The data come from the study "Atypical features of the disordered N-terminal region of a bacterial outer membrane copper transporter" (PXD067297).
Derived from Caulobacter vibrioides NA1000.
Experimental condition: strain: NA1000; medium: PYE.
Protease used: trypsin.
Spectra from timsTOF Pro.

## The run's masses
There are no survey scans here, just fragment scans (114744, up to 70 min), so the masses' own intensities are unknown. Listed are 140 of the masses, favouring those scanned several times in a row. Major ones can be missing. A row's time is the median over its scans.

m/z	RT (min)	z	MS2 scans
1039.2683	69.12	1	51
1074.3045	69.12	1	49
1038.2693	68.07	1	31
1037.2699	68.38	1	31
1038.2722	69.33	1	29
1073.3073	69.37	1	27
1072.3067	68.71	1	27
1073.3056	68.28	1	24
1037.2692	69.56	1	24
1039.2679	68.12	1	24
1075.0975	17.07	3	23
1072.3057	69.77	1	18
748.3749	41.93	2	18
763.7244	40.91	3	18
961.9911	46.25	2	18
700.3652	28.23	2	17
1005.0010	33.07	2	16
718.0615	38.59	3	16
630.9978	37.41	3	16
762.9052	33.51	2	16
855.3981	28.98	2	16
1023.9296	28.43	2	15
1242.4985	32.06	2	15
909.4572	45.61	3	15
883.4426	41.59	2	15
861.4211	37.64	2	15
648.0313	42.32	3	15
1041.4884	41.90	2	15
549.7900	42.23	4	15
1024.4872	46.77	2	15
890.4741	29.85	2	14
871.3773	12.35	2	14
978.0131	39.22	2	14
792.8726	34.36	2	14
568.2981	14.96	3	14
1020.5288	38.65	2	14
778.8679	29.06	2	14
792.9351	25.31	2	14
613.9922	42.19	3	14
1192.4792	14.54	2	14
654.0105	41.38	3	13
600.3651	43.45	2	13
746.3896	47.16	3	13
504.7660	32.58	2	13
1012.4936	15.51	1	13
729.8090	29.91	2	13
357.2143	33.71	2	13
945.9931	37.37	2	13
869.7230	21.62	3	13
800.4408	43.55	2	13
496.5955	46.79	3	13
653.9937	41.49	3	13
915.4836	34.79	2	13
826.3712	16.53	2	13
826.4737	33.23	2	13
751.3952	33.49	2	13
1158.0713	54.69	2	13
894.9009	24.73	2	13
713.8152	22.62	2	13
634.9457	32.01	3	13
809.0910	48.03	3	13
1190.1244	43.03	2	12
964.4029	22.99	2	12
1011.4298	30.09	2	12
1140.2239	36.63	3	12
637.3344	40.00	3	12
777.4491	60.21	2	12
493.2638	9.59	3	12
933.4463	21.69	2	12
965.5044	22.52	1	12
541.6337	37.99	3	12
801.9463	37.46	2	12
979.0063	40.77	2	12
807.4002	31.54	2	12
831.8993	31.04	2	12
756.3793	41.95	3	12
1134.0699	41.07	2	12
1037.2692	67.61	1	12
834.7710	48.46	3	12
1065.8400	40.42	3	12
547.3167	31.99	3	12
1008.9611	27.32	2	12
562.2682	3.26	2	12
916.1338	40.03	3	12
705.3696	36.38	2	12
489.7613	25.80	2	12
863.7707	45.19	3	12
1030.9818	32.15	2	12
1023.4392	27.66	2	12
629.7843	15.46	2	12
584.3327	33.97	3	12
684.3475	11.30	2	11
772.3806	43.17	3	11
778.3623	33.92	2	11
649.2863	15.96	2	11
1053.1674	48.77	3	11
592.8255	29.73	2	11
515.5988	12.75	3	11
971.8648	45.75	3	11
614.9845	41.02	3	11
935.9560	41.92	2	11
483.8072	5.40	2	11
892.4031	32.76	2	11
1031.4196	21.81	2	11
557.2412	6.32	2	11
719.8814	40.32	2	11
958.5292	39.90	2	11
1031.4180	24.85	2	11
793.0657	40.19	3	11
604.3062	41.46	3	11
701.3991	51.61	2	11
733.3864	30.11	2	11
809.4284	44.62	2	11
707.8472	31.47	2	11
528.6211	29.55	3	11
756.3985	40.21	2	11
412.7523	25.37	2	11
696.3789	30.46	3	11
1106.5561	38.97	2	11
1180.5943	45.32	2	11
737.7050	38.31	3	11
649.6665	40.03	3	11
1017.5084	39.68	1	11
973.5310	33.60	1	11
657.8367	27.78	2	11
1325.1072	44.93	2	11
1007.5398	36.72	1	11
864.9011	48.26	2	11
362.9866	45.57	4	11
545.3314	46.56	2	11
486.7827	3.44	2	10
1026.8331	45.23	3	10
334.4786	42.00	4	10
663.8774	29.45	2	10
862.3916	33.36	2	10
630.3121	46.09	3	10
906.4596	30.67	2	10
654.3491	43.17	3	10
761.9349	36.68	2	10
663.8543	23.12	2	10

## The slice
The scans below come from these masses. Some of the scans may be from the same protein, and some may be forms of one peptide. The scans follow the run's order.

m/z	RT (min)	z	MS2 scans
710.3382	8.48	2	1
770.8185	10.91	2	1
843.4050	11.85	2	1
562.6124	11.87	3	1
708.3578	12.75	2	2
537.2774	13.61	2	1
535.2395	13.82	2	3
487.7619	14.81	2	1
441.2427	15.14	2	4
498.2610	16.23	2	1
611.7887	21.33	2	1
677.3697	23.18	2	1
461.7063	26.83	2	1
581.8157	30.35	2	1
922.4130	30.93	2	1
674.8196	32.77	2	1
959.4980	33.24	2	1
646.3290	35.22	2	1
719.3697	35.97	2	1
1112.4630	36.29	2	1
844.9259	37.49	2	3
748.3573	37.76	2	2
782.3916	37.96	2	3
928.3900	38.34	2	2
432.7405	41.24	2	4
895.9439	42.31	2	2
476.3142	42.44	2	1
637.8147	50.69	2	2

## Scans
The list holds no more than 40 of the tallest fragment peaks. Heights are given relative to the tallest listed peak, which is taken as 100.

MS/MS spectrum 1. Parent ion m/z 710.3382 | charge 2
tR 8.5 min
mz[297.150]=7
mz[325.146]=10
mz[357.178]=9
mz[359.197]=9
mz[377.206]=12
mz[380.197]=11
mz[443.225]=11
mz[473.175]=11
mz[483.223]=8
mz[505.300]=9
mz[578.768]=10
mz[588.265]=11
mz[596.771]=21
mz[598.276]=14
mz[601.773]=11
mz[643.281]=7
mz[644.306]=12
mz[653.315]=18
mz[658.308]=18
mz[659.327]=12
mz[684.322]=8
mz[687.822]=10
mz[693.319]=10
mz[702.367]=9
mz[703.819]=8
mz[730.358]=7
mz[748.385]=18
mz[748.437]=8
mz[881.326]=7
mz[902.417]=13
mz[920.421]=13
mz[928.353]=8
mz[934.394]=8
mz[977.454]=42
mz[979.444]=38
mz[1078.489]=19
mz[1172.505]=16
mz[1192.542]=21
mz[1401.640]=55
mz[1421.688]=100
Peaks accounted for:
b3-NH3: 325.15
y3-H2O: 359.20
y3: 377.21
b4: 443.23
b5-NH3: 483.22
y4: 505.30
y11-NH3++: 588.27
y11++: 596.77
y12-H2O++: 644.31
y12++: 653.32
y6: 748.39
y8-H2O: 902.42
y8: 920.42
y9: 977.45
y10: 1078.49
b11: 1172.51
y11: 1192.54
Peptide call: NLNTGGDNEKETK [confident]
Protein: Acyl esterase protein (CCNA_00989, A0A0H3C6W3)

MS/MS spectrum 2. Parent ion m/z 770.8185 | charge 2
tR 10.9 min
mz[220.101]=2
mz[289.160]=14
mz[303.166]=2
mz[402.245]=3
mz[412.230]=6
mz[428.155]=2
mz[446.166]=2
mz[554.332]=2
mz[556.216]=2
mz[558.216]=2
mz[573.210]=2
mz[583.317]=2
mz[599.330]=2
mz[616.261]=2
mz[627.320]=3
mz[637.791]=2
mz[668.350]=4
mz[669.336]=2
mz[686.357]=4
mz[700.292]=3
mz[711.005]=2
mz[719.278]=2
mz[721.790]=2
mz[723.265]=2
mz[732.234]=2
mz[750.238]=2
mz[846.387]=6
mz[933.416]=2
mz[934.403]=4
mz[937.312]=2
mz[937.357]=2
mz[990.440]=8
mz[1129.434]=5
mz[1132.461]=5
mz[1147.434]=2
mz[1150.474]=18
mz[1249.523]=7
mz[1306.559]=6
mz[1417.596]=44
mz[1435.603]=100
Peaks accounted for: none
Peptide call: unassigned

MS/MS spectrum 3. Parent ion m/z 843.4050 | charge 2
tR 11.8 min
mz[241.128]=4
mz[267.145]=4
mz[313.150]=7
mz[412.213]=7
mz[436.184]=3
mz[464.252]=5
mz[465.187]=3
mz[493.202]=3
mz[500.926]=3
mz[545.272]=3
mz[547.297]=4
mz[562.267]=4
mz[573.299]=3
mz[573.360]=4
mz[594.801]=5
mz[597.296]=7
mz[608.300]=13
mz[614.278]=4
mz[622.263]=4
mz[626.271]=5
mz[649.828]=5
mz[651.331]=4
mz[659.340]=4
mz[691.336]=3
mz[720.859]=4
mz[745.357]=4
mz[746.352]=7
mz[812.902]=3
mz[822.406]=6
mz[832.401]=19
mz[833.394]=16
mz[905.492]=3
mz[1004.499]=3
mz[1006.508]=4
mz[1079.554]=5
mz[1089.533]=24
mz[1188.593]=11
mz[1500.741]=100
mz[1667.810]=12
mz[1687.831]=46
Peaks accounted for:
int. QPS: 313.15
y4: 464.25
y11++: 545.27
y12++: 594.80
b6: 597.30
y6: 608.30
y13-H2O++: 649.83
y7: 745.36
y8: 832.40
y11: 1089.53
y12: 1188.59
y15: 1500.74
Peptide call: GQPSQVSAVSHGSSTTR [fairly confident]
Protein: Zinc metalloprotease (CCNA_02914, A0A0H3CAA6)

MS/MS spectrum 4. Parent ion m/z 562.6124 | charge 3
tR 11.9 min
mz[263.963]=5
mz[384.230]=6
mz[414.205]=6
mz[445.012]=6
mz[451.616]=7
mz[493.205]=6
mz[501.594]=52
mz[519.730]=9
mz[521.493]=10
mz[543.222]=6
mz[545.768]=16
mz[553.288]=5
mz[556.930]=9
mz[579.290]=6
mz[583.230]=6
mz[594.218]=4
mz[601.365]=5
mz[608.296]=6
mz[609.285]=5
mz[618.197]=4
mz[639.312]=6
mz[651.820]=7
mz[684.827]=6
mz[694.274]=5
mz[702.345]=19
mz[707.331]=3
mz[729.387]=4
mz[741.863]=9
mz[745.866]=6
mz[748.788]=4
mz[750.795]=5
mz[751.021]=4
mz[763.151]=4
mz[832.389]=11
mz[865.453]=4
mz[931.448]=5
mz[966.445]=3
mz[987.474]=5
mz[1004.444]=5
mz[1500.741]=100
The same neutral mass as scan 3, in a different charge state and at about the same time. Recurring here: that scan's y6, y8 and y15.
Peaks accounted for:
precursor-NH3+++: 556.93
b6-H2O: 579.29
y6: 608.30
y14++: 702.35
y15-H2O++: 741.86
y8: 832.39
y9: 931.45
y15: 1500.74
Peptide call: GQPSQVSAVSHGSSTTR [fairly confident]
Protein: Zinc metalloprotease (CCNA_02914, A0A0H3CAA6)

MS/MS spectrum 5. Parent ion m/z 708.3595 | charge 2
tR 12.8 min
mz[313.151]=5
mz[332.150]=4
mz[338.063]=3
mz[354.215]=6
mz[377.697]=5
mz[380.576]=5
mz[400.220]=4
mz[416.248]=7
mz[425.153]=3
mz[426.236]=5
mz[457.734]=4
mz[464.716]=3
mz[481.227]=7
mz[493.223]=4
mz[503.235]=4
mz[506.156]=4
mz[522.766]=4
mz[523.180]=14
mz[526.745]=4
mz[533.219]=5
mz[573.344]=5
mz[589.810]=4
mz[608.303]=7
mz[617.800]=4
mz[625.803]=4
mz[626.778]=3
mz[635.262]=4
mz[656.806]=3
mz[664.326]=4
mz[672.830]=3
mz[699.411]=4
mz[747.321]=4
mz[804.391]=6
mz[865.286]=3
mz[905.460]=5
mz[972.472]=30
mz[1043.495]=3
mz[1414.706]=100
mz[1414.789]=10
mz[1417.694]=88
Peaks accounted for:
b5-H2O: 426.24
y12++: 608.30
y7: 804.39
y9: 972.47
y10: 1043.50
Peptide call: LSTAAPAADEKADR [fairly confident]
Protein: Acyl esterase protein (CCNA_00989, A0A0H3C6W3)

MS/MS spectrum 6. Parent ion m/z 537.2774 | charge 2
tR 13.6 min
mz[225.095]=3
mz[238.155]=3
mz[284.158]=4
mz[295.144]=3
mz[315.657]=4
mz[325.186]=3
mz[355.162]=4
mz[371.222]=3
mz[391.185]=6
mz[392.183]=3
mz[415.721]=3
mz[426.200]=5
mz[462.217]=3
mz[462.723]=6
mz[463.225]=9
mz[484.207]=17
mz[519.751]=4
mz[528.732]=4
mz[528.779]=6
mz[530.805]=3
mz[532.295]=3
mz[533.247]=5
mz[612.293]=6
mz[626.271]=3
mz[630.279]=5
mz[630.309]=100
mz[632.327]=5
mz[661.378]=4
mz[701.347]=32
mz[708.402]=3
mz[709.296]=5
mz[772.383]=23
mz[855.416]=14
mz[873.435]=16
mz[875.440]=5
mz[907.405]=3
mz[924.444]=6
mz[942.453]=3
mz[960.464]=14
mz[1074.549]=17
Compared with scan 5, the neutral mass is about 342.16 Da lighter. Moved by the same mass: that scan's y7 to 462.22 (y4 here), y9 to 630.31 (y6 here), y10 to 701.35 (y7 here).
Peaks accounted for:
b3-H2O: 284.16
y6++: 315.66
int. PAAD: 355.16
y3: 391.19
y4: 462.22
int. PAADE: 484.21
y5: 533.25
y6-H2O: 612.29
y6: 630.31
y7: 701.35
y8: 772.38
y9-H2O: 855.42
y9: 873.44
y10-H2O: 942.45
y10: 960.46
Peptide call: LSTAAPAADEK [confident]
Protein: Acyl esterase protein (CCNA_00989, A0A0H3C6W3)

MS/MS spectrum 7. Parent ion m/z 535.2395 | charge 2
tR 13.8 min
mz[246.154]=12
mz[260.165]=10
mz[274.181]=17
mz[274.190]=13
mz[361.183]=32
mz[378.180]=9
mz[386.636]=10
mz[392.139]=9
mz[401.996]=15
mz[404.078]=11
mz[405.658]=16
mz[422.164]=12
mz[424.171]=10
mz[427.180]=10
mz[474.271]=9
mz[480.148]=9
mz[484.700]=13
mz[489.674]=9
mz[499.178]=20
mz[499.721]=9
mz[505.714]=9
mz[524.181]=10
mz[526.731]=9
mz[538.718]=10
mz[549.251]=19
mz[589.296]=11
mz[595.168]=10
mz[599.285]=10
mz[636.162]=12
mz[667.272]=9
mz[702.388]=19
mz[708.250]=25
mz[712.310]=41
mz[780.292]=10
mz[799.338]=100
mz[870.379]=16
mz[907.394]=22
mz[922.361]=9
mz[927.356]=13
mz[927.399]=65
Peaks accounted for:
y2: 274.19
y7-NH3++: 427.18
y9++: 499.72
precursor-NH3++: 526.73
y4: 549.25
y5: 712.31
y6: 799.34
y7: 870.38
y8: 927.40
Peptide call: AAGASYC[+57.0215]DVR [confident]
Protein: Zinc metalloprotease (CCNA_02914, A0A0H3CAA6)

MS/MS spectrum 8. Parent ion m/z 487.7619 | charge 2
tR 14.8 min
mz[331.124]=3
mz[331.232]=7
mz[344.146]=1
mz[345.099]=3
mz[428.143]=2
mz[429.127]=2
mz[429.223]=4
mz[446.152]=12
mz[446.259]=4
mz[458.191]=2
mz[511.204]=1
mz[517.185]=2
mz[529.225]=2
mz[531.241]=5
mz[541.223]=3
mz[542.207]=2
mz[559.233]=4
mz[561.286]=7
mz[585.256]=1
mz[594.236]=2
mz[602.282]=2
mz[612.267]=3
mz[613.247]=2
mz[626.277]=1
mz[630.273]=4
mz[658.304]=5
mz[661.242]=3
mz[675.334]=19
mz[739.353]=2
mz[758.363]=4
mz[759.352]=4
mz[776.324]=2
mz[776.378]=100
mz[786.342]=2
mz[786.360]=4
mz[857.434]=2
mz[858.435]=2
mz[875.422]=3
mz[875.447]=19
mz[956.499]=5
Peaks accounted for:
int. TND: 331.12
y3: 331.23
int. DDL: 344.15
y8-H2O++: 429.22
int. TNDD: 446.15
y4: 446.26
int. NDDL: 458.19
y5: 561.29
b6-H2O: 626.28
y6-NH3: 658.30
y6: 675.33
b7-H2O: 739.35
y7-H2O: 758.36
y7-NH3: 759.35
y7: 776.38
y8-H2O: 857.43
y8-H2O iso1: 858.44
y8: 875.45
Peptide call: VVTNDDLAK [confident]
Protein: Beta-ketoacyl-[acyl-carrier-protein] synthase III (fabH, Q9A8I4)

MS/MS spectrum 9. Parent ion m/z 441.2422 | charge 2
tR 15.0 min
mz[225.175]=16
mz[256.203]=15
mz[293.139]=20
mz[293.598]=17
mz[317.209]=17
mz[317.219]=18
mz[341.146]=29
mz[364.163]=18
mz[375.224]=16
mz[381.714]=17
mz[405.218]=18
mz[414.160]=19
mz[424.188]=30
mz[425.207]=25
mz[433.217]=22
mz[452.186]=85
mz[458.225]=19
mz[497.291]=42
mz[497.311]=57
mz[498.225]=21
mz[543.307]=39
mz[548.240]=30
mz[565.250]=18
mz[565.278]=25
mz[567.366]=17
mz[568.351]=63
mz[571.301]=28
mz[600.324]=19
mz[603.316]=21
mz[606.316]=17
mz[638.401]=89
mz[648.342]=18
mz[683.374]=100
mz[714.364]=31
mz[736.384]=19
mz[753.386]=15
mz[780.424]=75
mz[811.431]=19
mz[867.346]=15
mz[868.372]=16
Peaks accounted for:
y3: 317.22
y7-NH3++: 375.22
b4: 452.19
b5-NH3: 548.24
b5: 565.28
y5: 567.37
y6: 638.40
Peptide call: DQAHILGK [leaning] or TPDAPPGVK [doubtful]
Protein: Zinc metalloprotease (CCNA_02914, A0A0H3CAA6), if the peptide is right

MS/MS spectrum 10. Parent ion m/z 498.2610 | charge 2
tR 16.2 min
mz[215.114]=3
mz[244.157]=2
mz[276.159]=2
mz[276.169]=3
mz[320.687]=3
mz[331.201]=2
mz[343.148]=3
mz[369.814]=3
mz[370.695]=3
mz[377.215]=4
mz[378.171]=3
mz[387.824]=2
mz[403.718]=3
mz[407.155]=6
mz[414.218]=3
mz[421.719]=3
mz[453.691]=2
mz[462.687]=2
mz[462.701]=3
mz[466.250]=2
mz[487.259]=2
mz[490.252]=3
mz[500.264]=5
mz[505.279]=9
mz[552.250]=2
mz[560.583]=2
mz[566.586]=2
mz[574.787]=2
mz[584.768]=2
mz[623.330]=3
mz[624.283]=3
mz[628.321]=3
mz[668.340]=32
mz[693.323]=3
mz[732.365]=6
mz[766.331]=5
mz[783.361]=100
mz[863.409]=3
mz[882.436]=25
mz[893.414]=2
Peaks accounted for:
y2: 276.17
y3: 377.22
int. VDY: 378.17
y4-H2O: 487.26
y4: 505.28
y5: 668.34
y6-NH3: 766.33
y6: 783.36
y7: 882.44
Peptide call: LVDYQTTR [confident]
Protein: Zinc metalloprotease (CCNA_02914, A0A0H3CAA6)

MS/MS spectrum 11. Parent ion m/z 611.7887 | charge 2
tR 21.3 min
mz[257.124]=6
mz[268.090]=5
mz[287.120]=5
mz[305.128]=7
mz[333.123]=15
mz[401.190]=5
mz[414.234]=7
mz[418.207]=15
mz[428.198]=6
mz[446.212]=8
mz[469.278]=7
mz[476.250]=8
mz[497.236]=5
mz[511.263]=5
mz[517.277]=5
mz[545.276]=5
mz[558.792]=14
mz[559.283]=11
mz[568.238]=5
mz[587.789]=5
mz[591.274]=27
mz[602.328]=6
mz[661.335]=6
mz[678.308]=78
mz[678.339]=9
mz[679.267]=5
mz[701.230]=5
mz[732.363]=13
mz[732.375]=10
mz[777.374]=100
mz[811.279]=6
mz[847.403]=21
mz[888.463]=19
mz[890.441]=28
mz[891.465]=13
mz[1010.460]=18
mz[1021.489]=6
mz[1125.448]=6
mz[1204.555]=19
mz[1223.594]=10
Peaks accounted for:
a4: 305.13
b4: 333.12
b5-H2O: 428.20
b5: 446.21
y4: 476.25
a6: 517.28
b6: 545.28
y5: 591.27
y6: 678.31
y7: 777.37
y9: 1021.49
Peptide call: GSGMIVSDAETR [confident]
Protein: Probable nicotinate-nucleotide adenylyltransferase (nadD, A0A0H3CBV3)
Probably mixed in: VDYDASC[+57.0215]AVPK [z=2] - y6 661.34, y7 732.38, y8 847.40, y9 1010.46

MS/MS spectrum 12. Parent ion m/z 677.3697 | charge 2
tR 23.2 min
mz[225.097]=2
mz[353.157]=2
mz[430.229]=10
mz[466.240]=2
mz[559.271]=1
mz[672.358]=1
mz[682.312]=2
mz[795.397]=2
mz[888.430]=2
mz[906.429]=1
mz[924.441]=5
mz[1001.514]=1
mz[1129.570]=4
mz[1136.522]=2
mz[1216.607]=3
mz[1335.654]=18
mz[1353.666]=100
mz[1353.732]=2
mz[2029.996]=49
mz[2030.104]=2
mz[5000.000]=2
Peaks accounted for:
y4: 430.23
precursor: 1353.73
Peptide call: WPASAAARLPDAK [tentative]
Protein: Probable nicotinate-nucleotide adenylyltransferase (nadD, A0A0H3CBV3), if the peptide is right

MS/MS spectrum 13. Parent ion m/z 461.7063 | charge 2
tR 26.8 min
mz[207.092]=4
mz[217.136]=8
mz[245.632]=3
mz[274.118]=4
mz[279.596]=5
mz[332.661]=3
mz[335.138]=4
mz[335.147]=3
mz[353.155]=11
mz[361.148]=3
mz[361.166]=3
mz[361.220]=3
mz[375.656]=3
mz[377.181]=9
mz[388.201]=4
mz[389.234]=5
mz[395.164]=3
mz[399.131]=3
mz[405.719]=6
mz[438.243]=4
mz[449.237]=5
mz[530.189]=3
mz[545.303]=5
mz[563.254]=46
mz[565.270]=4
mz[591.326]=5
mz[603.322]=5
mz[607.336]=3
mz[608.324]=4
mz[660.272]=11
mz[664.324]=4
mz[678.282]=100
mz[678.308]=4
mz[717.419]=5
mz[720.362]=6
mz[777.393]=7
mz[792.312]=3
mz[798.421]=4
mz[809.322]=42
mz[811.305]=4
Peaks accounted for:
a2: 217.14
int. WS: 274.12
y3: 377.18
y4: 563.25
y5-H2O: 660.27
y5: 678.28
y6-NH3: 792.31
y6: 809.32
Peptide call: LMDWSDR [confident]
Protein: Beta-ketoacyl-[acyl-carrier-protein] synthase III (fabH, Q9A8I4)

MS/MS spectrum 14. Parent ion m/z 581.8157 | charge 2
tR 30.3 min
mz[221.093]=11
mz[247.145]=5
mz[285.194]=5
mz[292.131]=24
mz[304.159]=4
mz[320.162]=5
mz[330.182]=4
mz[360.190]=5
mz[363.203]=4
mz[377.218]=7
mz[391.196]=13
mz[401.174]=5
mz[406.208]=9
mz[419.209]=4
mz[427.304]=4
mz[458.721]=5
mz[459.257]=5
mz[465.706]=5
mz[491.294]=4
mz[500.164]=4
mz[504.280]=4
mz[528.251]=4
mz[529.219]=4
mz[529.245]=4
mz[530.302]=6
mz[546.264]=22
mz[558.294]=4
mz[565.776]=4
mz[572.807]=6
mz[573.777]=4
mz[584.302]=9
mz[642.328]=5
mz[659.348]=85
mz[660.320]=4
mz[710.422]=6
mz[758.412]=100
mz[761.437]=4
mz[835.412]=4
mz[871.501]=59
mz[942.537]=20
Peaks accounted for:
b2: 221.09
b3: 292.13
y2: 304.16
y5++: 330.18
y3-NH3: 401.17
b5: 504.28
y4-H2O: 528.25
y4-NH3: 529.25
y4: 546.26
precursor-H2O++: 572.81
y5-NH3: 642.33
y5: 659.35
y6: 758.41
y7: 871.50
y8: 942.54
Peptide call: GYALVLQNER [confident]
Protein: Acyl esterase protein (CCNA_00989, A0A0H3C6W3)

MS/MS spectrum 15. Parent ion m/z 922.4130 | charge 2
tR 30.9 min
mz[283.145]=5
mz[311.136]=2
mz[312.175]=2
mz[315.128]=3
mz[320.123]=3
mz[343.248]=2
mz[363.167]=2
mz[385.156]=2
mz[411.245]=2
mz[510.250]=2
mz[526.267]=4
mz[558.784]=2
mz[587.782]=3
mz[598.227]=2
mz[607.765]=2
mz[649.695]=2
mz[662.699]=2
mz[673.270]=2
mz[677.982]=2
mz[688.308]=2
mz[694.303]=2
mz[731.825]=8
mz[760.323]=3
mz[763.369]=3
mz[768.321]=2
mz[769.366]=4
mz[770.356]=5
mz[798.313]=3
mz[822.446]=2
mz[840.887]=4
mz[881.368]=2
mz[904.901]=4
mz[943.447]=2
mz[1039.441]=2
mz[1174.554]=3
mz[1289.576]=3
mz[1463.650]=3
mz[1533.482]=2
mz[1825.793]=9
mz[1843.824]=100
Peaks accounted for:
a2: 283.15
b2: 311.14
y2: 312.18
y3: 411.25
y4: 526.27
y12++: 688.31
y13++: 731.83
y6: 769.37
y15++: 840.89
Peptide call: YFASSDGSFIDQDVHR [confident]
Protein: Zinc metalloprotease (CCNA_02914, A0A0H3CAA6)

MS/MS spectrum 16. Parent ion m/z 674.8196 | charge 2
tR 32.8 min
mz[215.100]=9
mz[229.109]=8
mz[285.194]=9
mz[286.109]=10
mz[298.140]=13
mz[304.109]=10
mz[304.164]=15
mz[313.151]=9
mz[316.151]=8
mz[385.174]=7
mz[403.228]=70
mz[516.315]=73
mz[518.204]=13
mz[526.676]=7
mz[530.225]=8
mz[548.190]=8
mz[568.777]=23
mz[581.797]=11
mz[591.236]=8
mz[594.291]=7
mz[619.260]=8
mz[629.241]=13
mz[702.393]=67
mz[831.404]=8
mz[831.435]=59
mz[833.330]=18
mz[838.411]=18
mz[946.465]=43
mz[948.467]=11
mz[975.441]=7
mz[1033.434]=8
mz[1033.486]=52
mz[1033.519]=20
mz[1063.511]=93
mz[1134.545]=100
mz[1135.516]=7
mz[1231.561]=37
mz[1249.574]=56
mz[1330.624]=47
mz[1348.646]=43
Peaks accounted for:
b2: 215.10
b3-H2O: 298.14
y2: 304.16
b3: 316.15
b4-H2O: 385.17
y3: 403.23
y4: 516.32
b5: 518.20
b6-H2O: 629.24
y5: 702.39
y6: 831.44
b7: 833.33
y7: 946.47
y8: 1033.49
y9: 1134.55
y10-H2O: 1231.56
y10: 1249.57
precursor: 1348.65
Peptide call: VDTSDEWIVER [confident]
Protein: Beta-ketoacyl-[acyl-carrier-protein] synthase III (fabH, Q9A8I4)

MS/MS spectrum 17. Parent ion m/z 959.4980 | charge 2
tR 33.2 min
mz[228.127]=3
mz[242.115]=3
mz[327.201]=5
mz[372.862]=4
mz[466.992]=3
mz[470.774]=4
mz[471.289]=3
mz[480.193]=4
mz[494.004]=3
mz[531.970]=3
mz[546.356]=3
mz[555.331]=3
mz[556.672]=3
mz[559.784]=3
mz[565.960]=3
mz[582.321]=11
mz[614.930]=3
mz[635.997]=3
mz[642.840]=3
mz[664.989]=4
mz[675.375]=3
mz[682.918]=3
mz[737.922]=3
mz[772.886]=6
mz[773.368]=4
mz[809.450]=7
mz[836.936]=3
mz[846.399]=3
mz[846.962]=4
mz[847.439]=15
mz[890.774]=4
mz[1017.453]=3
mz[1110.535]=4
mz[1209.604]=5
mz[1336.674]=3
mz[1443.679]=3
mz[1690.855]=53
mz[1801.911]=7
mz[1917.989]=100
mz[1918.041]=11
Peaks accounted for:
y5: 546.36
b6: 582.32
b9: 809.45
y17-H2O++: 836.94
b12-H2O: 1110.54
y13: 1336.67
y17: 1690.86
y18-NH3: 1801.91
precursor: 1917.99
Peptide call: VQPGSLGAVGFDDEGIKTK [tentative]
Protein: Zinc metalloprotease (CCNA_02914, A0A0H3CAA6), if the peptide is right

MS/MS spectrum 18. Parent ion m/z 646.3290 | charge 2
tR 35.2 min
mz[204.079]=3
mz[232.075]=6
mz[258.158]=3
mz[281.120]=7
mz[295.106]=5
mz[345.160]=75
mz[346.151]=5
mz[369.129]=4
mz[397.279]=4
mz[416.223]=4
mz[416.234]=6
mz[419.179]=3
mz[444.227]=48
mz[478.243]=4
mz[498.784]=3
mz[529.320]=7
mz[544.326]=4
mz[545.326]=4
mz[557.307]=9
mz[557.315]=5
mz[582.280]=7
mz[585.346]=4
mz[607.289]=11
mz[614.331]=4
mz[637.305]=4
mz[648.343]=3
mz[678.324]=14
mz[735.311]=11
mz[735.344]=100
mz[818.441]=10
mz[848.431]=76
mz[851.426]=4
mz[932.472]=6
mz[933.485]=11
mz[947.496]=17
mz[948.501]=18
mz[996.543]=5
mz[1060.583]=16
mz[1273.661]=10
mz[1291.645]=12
Peaks accounted for:
a2: 204.08
b2: 232.08
y2-H2O: 258.16
b3: 345.16
int. ALVI: 397.28
a4: 416.23
b4: 444.23
y4: 478.24
a5: 529.32
y11-H2O++: 557.31
b5: 557.32
y5: 607.29
b6: 614.33
y6: 678.32
y7: 735.34
y8: 848.43
y9: 947.50
y9 iso1: 948.50
y10: 1060.58
precursor: 1291.65
Peptide call: C[+57.0215]ALVIGAEAMTR [confident]
Protein: Beta-ketoacyl-[acyl-carrier-protein] synthase III (fabH, Q9A8I4)

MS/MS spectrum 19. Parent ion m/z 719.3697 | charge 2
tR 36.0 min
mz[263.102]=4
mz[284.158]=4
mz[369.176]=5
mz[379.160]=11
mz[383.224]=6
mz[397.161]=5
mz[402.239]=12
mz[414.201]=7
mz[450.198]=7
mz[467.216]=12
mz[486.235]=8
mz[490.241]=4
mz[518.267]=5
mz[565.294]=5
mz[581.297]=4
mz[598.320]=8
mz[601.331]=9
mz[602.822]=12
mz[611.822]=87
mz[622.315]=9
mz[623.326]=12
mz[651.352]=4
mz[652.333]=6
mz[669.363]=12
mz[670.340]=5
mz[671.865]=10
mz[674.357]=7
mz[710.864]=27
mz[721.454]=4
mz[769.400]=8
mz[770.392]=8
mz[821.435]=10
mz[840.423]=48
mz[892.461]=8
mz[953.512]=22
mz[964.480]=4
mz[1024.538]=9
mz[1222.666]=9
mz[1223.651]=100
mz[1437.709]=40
Peaks accounted for:
y4: 402.24
b4: 414.20
b5-H2O: 467.22
y5: 565.29
b6-NH3: 581.30
b6: 598.32
int. PTALAF: 601.33
y12-H2O++: 602.82
y12++: 611.82
y6: 622.32
b7-H2O: 651.35
b7-NH3: 652.33
b7: 669.36
precursor-NH3++: 710.86
y7: 769.40
y8: 840.42
y9: 953.51
y10: 1024.54
y12: 1222.67
Peptide call: TNPTALAFGYPASK [confident]
Protein: Histidine triad (HIT) hydrolase (CCNA_01215, A0A0H3C7E5)

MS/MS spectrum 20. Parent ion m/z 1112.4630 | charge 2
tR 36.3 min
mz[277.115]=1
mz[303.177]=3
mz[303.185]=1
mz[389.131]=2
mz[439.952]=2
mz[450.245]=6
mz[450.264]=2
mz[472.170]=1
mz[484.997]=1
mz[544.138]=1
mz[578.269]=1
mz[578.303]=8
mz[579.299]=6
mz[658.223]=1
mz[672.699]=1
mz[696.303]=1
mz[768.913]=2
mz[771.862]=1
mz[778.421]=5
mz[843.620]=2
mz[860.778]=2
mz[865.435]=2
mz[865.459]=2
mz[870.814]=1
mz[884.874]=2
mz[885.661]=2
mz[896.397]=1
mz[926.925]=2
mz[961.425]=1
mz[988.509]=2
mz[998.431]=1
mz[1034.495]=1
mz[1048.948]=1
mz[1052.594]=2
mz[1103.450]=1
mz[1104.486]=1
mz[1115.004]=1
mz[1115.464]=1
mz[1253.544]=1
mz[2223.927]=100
Peaks accounted for:
y2: 303.18
y3: 450.25
b5-H2O: 472.17
y4: 578.30
y6: 778.42
y7: 865.46
y15++: 896.40
y8-NH3: 1034.50
precursor-H2O++: 1103.45
precursor: 2223.93
Peptide call: TESDGC[+57.0215]SYADSWSTVQFQR [fairly confident]
Protein: Zinc metalloprotease (CCNA_02914, A0A0H3CAA6)

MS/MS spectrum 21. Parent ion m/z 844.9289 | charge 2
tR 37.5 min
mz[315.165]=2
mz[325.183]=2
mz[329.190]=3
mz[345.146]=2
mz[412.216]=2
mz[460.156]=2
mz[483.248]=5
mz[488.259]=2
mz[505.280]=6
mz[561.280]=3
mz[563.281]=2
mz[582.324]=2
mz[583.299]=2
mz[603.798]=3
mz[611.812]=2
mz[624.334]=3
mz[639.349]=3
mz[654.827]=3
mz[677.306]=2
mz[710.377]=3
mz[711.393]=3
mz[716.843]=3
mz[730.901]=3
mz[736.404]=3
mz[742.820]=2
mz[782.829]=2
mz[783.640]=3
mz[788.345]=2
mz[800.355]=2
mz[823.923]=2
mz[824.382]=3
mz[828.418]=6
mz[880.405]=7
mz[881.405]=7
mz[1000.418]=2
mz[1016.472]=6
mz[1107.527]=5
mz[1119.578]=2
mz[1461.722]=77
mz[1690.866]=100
Peaks accounted for:
int. GSLG: 315.17
b3: 325.18
int. PGSLG: 412.22
y5: 561.28
b6: 582.32
b7: 639.35
b8: 710.38
y8: 880.41
y8 iso1: 881.41
y11: 1107.53
y15: 1461.72
Peptide call: VQPGSLGAVGFDDEGIK [fairly confident]
Protein: Zinc metalloprotease (CCNA_02914, A0A0H3CAA6)

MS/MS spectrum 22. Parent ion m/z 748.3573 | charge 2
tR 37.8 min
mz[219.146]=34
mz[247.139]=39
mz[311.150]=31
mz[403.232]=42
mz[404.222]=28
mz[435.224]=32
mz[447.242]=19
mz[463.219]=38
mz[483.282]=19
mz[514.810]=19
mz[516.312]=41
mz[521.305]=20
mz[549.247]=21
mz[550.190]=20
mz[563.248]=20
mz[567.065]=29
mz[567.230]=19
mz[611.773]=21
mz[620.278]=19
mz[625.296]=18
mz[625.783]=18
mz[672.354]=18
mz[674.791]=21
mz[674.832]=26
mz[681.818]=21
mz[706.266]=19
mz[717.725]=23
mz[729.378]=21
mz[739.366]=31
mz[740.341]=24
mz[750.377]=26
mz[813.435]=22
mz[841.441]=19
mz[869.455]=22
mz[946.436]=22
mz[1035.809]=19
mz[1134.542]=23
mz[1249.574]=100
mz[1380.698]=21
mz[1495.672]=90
Compared with scan 16, the neutral mass is about 147.08 Da heavier. Shared peaks include scan 16's y3, y4, y9 and y10. Moved by the same mass: that scan's b3 to 463.22 (b4 here).
Peaks accounted for:
a2: 219.15
b2: 247.14
y3: 403.23
a4: 435.22
b4: 463.22
y4: 516.31
y10++: 625.30
y11++: 674.83
y6-H2O: 813.44
y9: 1134.54
y10: 1249.57
Peptide call: FVDTSDEWIVER [confident]
Protein: Beta-ketoacyl-[acyl-carrier-protein] synthase III (fabH, Q9A8I4)

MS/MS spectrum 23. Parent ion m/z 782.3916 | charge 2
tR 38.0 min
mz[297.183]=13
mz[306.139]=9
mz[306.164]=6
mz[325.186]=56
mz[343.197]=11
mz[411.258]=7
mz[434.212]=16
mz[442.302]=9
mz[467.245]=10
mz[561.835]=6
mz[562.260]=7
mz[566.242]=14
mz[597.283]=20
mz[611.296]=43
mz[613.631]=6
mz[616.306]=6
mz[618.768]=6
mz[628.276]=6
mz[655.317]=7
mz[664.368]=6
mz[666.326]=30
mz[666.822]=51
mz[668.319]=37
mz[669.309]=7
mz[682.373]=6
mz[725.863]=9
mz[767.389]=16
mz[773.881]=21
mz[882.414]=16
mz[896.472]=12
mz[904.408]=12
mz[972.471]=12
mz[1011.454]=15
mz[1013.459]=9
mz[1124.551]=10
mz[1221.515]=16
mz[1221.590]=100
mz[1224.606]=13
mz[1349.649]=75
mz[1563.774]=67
Peaks accounted for:
y2: 306.16
b3-H2O: 325.19
b3: 343.20
y3: 434.21
y4: 597.28
y10++: 611.30
b6-H2O: 664.37
y11-H2O++: 666.33
y11-NH3++: 666.82
y5: 668.32
b6: 682.37
y12++: 725.86
y6: 767.39
precursor-NH3++: 773.88
y7: 882.41
b8: 896.47
y8: 1011.45
y9: 1124.55
y10: 1221.59
y11: 1349.65
precursor: 1563.77
Peptide call: ITQPLEDVAYQMR [confident]
Protein: Zinc metalloprotease (CCNA_02914, A0A0H3CAA6)

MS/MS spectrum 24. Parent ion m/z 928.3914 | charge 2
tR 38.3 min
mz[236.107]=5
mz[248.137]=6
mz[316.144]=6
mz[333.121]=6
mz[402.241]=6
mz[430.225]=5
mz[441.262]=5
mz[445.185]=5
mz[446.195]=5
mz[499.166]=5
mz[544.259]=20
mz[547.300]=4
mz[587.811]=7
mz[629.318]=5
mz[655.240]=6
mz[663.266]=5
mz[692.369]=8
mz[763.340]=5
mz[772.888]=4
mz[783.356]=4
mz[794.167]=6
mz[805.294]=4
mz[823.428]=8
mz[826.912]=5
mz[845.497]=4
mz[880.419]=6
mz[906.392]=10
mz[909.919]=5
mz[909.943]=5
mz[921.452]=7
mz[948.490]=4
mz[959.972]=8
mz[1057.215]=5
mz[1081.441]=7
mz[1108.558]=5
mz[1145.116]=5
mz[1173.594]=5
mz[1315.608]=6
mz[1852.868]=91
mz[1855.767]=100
Peaks accounted for:
y6: 763.34
y9: 1081.44
precursor: 1855.77
Peptide call: TPEFWNAC[+57.0215]SAIC[+57.0215]DER [tentative]
Protein: Zinc metalloprotease (CCNA_02914, A0A0H3CAA6), if the peptide is right

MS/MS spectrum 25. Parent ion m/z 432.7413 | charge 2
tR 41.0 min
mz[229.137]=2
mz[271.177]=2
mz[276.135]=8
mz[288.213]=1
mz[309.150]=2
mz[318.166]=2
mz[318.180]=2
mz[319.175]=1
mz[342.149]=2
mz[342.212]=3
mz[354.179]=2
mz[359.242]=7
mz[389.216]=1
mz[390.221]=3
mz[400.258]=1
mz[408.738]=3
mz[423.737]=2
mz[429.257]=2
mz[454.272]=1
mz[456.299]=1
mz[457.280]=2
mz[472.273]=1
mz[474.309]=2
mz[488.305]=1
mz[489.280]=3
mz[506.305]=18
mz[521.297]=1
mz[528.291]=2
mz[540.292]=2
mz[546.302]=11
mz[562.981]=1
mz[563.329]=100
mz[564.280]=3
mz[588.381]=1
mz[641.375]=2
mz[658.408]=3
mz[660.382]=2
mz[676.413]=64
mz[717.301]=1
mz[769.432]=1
Peaks accounted for:
y2-NH3: 271.18
int. GFA: 276.14
int. LGF: 318.18
y3-NH3: 342.21
y3: 359.24
int. LGFA: 389.22
precursor-H2O++: 423.74
y4-NH3: 489.28
y4: 506.31
y5-NH3: 546.30
y5: 563.33
y6: 676.41
Peptide call: GMLGFALR [confident]
Protein: Beta-ketoacyl-[acyl-carrier-protein] synthase III (fabH, Q9A8I4)

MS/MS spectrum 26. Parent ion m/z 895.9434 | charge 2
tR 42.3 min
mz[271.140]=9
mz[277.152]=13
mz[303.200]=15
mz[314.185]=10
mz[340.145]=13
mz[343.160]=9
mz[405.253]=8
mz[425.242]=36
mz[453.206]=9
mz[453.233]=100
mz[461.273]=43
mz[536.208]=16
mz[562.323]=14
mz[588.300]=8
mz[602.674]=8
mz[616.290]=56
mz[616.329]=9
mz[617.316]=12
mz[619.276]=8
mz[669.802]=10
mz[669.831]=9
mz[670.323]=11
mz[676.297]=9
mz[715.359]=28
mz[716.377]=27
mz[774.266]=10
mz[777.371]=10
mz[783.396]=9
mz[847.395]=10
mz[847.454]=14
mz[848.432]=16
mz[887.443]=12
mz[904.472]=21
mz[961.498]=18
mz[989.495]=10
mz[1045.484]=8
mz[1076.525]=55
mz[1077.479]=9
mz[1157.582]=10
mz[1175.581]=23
Peaks accounted for:
y3: 303.20
b3: 340.15
int. GPST: 343.16
a4: 425.24
b4: 453.23
y5: 461.27
y6: 562.32
y13++: 588.30
b5: 616.29
y14++: 669.83
b6: 715.36
y9: 847.45
precursor-NH3++: 887.44
y10: 904.47
y11: 961.50
y12: 1076.53
y13-H2O: 1157.58
y13: 1175.58
Peptide call: [-17.0265]-QDLLYVDGGPSTTGTVGK [confident]
Protein: Beta-ketoacyl-[acyl-carrier-protein] synthase III (fabH, Q9A8I4)

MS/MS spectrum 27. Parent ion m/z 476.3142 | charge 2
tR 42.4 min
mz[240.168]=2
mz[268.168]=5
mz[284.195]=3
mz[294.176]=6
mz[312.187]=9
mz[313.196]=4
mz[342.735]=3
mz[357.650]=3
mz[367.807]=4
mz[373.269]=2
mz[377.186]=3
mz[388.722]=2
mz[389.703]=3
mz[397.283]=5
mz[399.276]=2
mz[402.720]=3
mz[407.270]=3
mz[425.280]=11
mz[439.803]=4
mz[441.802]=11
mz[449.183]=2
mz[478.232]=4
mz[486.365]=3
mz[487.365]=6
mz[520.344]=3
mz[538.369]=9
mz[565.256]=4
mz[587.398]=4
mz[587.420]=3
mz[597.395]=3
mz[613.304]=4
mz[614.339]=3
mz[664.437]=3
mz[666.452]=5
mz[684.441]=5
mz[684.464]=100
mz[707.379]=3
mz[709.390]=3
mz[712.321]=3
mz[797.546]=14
Peaks accounted for:
a3: 240.17
b3: 268.17
y6++: 342.74
y7++: 399.28
y4: 486.37
y5: 587.42
y6-H2O: 666.45
y6: 684.46
y7: 797.55
Peptide call: GPLPTILIK [confident]
Protein: Acyl esterase protein (CCNA_00989, A0A0H3C6W3)

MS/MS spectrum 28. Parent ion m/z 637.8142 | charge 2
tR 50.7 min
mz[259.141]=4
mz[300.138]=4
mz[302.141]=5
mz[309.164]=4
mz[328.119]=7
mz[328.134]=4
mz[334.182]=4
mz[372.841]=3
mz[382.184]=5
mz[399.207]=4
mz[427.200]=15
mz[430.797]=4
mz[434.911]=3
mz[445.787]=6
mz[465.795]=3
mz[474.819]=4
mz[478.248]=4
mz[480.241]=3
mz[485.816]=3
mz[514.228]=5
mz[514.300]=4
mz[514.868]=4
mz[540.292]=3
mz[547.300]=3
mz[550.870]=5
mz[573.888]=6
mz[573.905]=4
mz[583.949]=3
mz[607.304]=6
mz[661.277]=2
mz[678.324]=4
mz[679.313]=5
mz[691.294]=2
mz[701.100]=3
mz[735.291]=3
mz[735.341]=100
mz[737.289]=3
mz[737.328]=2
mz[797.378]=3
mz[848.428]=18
Peaks accounted for:
y2-NH3: 259.14
a3: 300.14
b3: 328.13
a4: 399.21
b4: 427.20
y4: 478.25
b5: 540.29
y6: 678.32
y7: 735.34
b8: 797.38
y8: 848.43
Peptide call: C[+39.9949]ALVIGAEAMTR [tentative]
Protein: Beta-ketoacyl-[acyl-carrier-protein] synthase III (fabH, Q9A8I4), if the peptide is right

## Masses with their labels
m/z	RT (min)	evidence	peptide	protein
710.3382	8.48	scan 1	NLNTGGDNEKETK	Acyl esterase protein (A0A0H3C6W3)
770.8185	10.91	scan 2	unknown	-
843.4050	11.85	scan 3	GQPSQVSAVSHGSSTTR	Zinc metalloprotease (A0A0H3CAA6)
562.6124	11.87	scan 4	GQPSQVSAVSHGSSTTR	Zinc metalloprotease (A0A0H3CAA6)
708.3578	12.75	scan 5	LSTAAPAADEKADR	Acyl esterase protein (A0A0H3C6W3)
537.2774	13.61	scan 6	LSTAAPAADEK	Acyl esterase protein (A0A0H3C6W3)
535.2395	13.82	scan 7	AAGASYC[+57.0215]DVR	Zinc metalloprotease (A0A0H3CAA6)
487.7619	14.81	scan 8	VVTNDDLAK	fabH
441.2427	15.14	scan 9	DQAHILGK (uncertain)	Zinc metalloprotease (A0A0H3CAA6), if the peptide is right
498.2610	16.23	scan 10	LVDYQTTR	Zinc metalloprotease (A0A0H3CAA6)
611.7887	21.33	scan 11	GSGMIVSDAETR	nadD
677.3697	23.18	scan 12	WPASAAARLPDAK (only a guess)	nadD, if the peptide is right
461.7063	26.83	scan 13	LMDWSDR	fabH
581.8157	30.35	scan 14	GYALVLQNER	Acyl esterase protein (A0A0H3C6W3)
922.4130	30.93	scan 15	YFASSDGSFIDQDVHR	Zinc metalloprotease (A0A0H3CAA6)
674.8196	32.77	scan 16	VDTSDEWIVER	fabH
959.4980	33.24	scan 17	VQPGSLGAVGFDDEGIKTK (uncertain)	Zinc metalloprotease (A0A0H3CAA6), if the peptide is right
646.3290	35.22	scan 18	C[+57.0215]ALVIGAEAMTR	fabH
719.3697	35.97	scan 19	TNPTALAFGYPASK	Histidine triad (HIT) hydrolase (A0A0H3C7E5)
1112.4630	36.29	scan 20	TESDGC[+57.0215]SYADSWSTVQFQR	Zinc metalloprotease (A0A0H3CAA6)
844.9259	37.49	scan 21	VQPGSLGAVGFDDEGIK	Zinc metalloprotease (A0A0H3CAA6)
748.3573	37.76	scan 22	FVDTSDEWIVER	fabH
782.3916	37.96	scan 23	ITQPLEDVAYQMR	Zinc metalloprotease (A0A0H3CAA6)
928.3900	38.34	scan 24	TPEFWNAC[+57.0215]SAIC[+57.0215]DER (uncertain)	Zinc metalloprotease (A0A0H3CAA6), if the peptide is right
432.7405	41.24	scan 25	GMLGFALR	fabH
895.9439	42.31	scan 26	[-17.0265]-QDLLYVDGGPSTTGTVGK	fabH
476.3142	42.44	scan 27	GPLPTILIK	Acyl esterase protein (A0A0H3C6W3)
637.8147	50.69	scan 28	C[+39.9949]ALVIGAEAMTR (only a guess)	fabH, if the peptide is right

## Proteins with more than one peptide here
- Scans 1, 5, 6, 14 and 27: 5 peptides of Acyl esterase protein (CCNA_00989, A0A0H3C6W3). These scans cover residues 69-77, 100-109, 435-448 and 595-607 of its 633 residues.
- Scans 3, 4, 7, 10, 15, 20, 21 and 23: 7 peptides of Zinc metalloprotease (CCNA_02914, A0A0H3CAA6). These scans cover residues 53-62, 194-209, 353-369, 381-388, 397-415, 473-485 and 513-529 of its 543 residues. Scans 9, 17 and 24 may belong here too.
- Scans 8, 13, 16, 18, 22, 25 and 26: 7 peptides of Beta-ketoacyl-[acyl-carrier-protein] synthase III (fabH, Q9A8I4). These scans cover residues 16-36, 133-151, 179-186 and 192-209 of its 322 residues. Scan 28 may belong here too.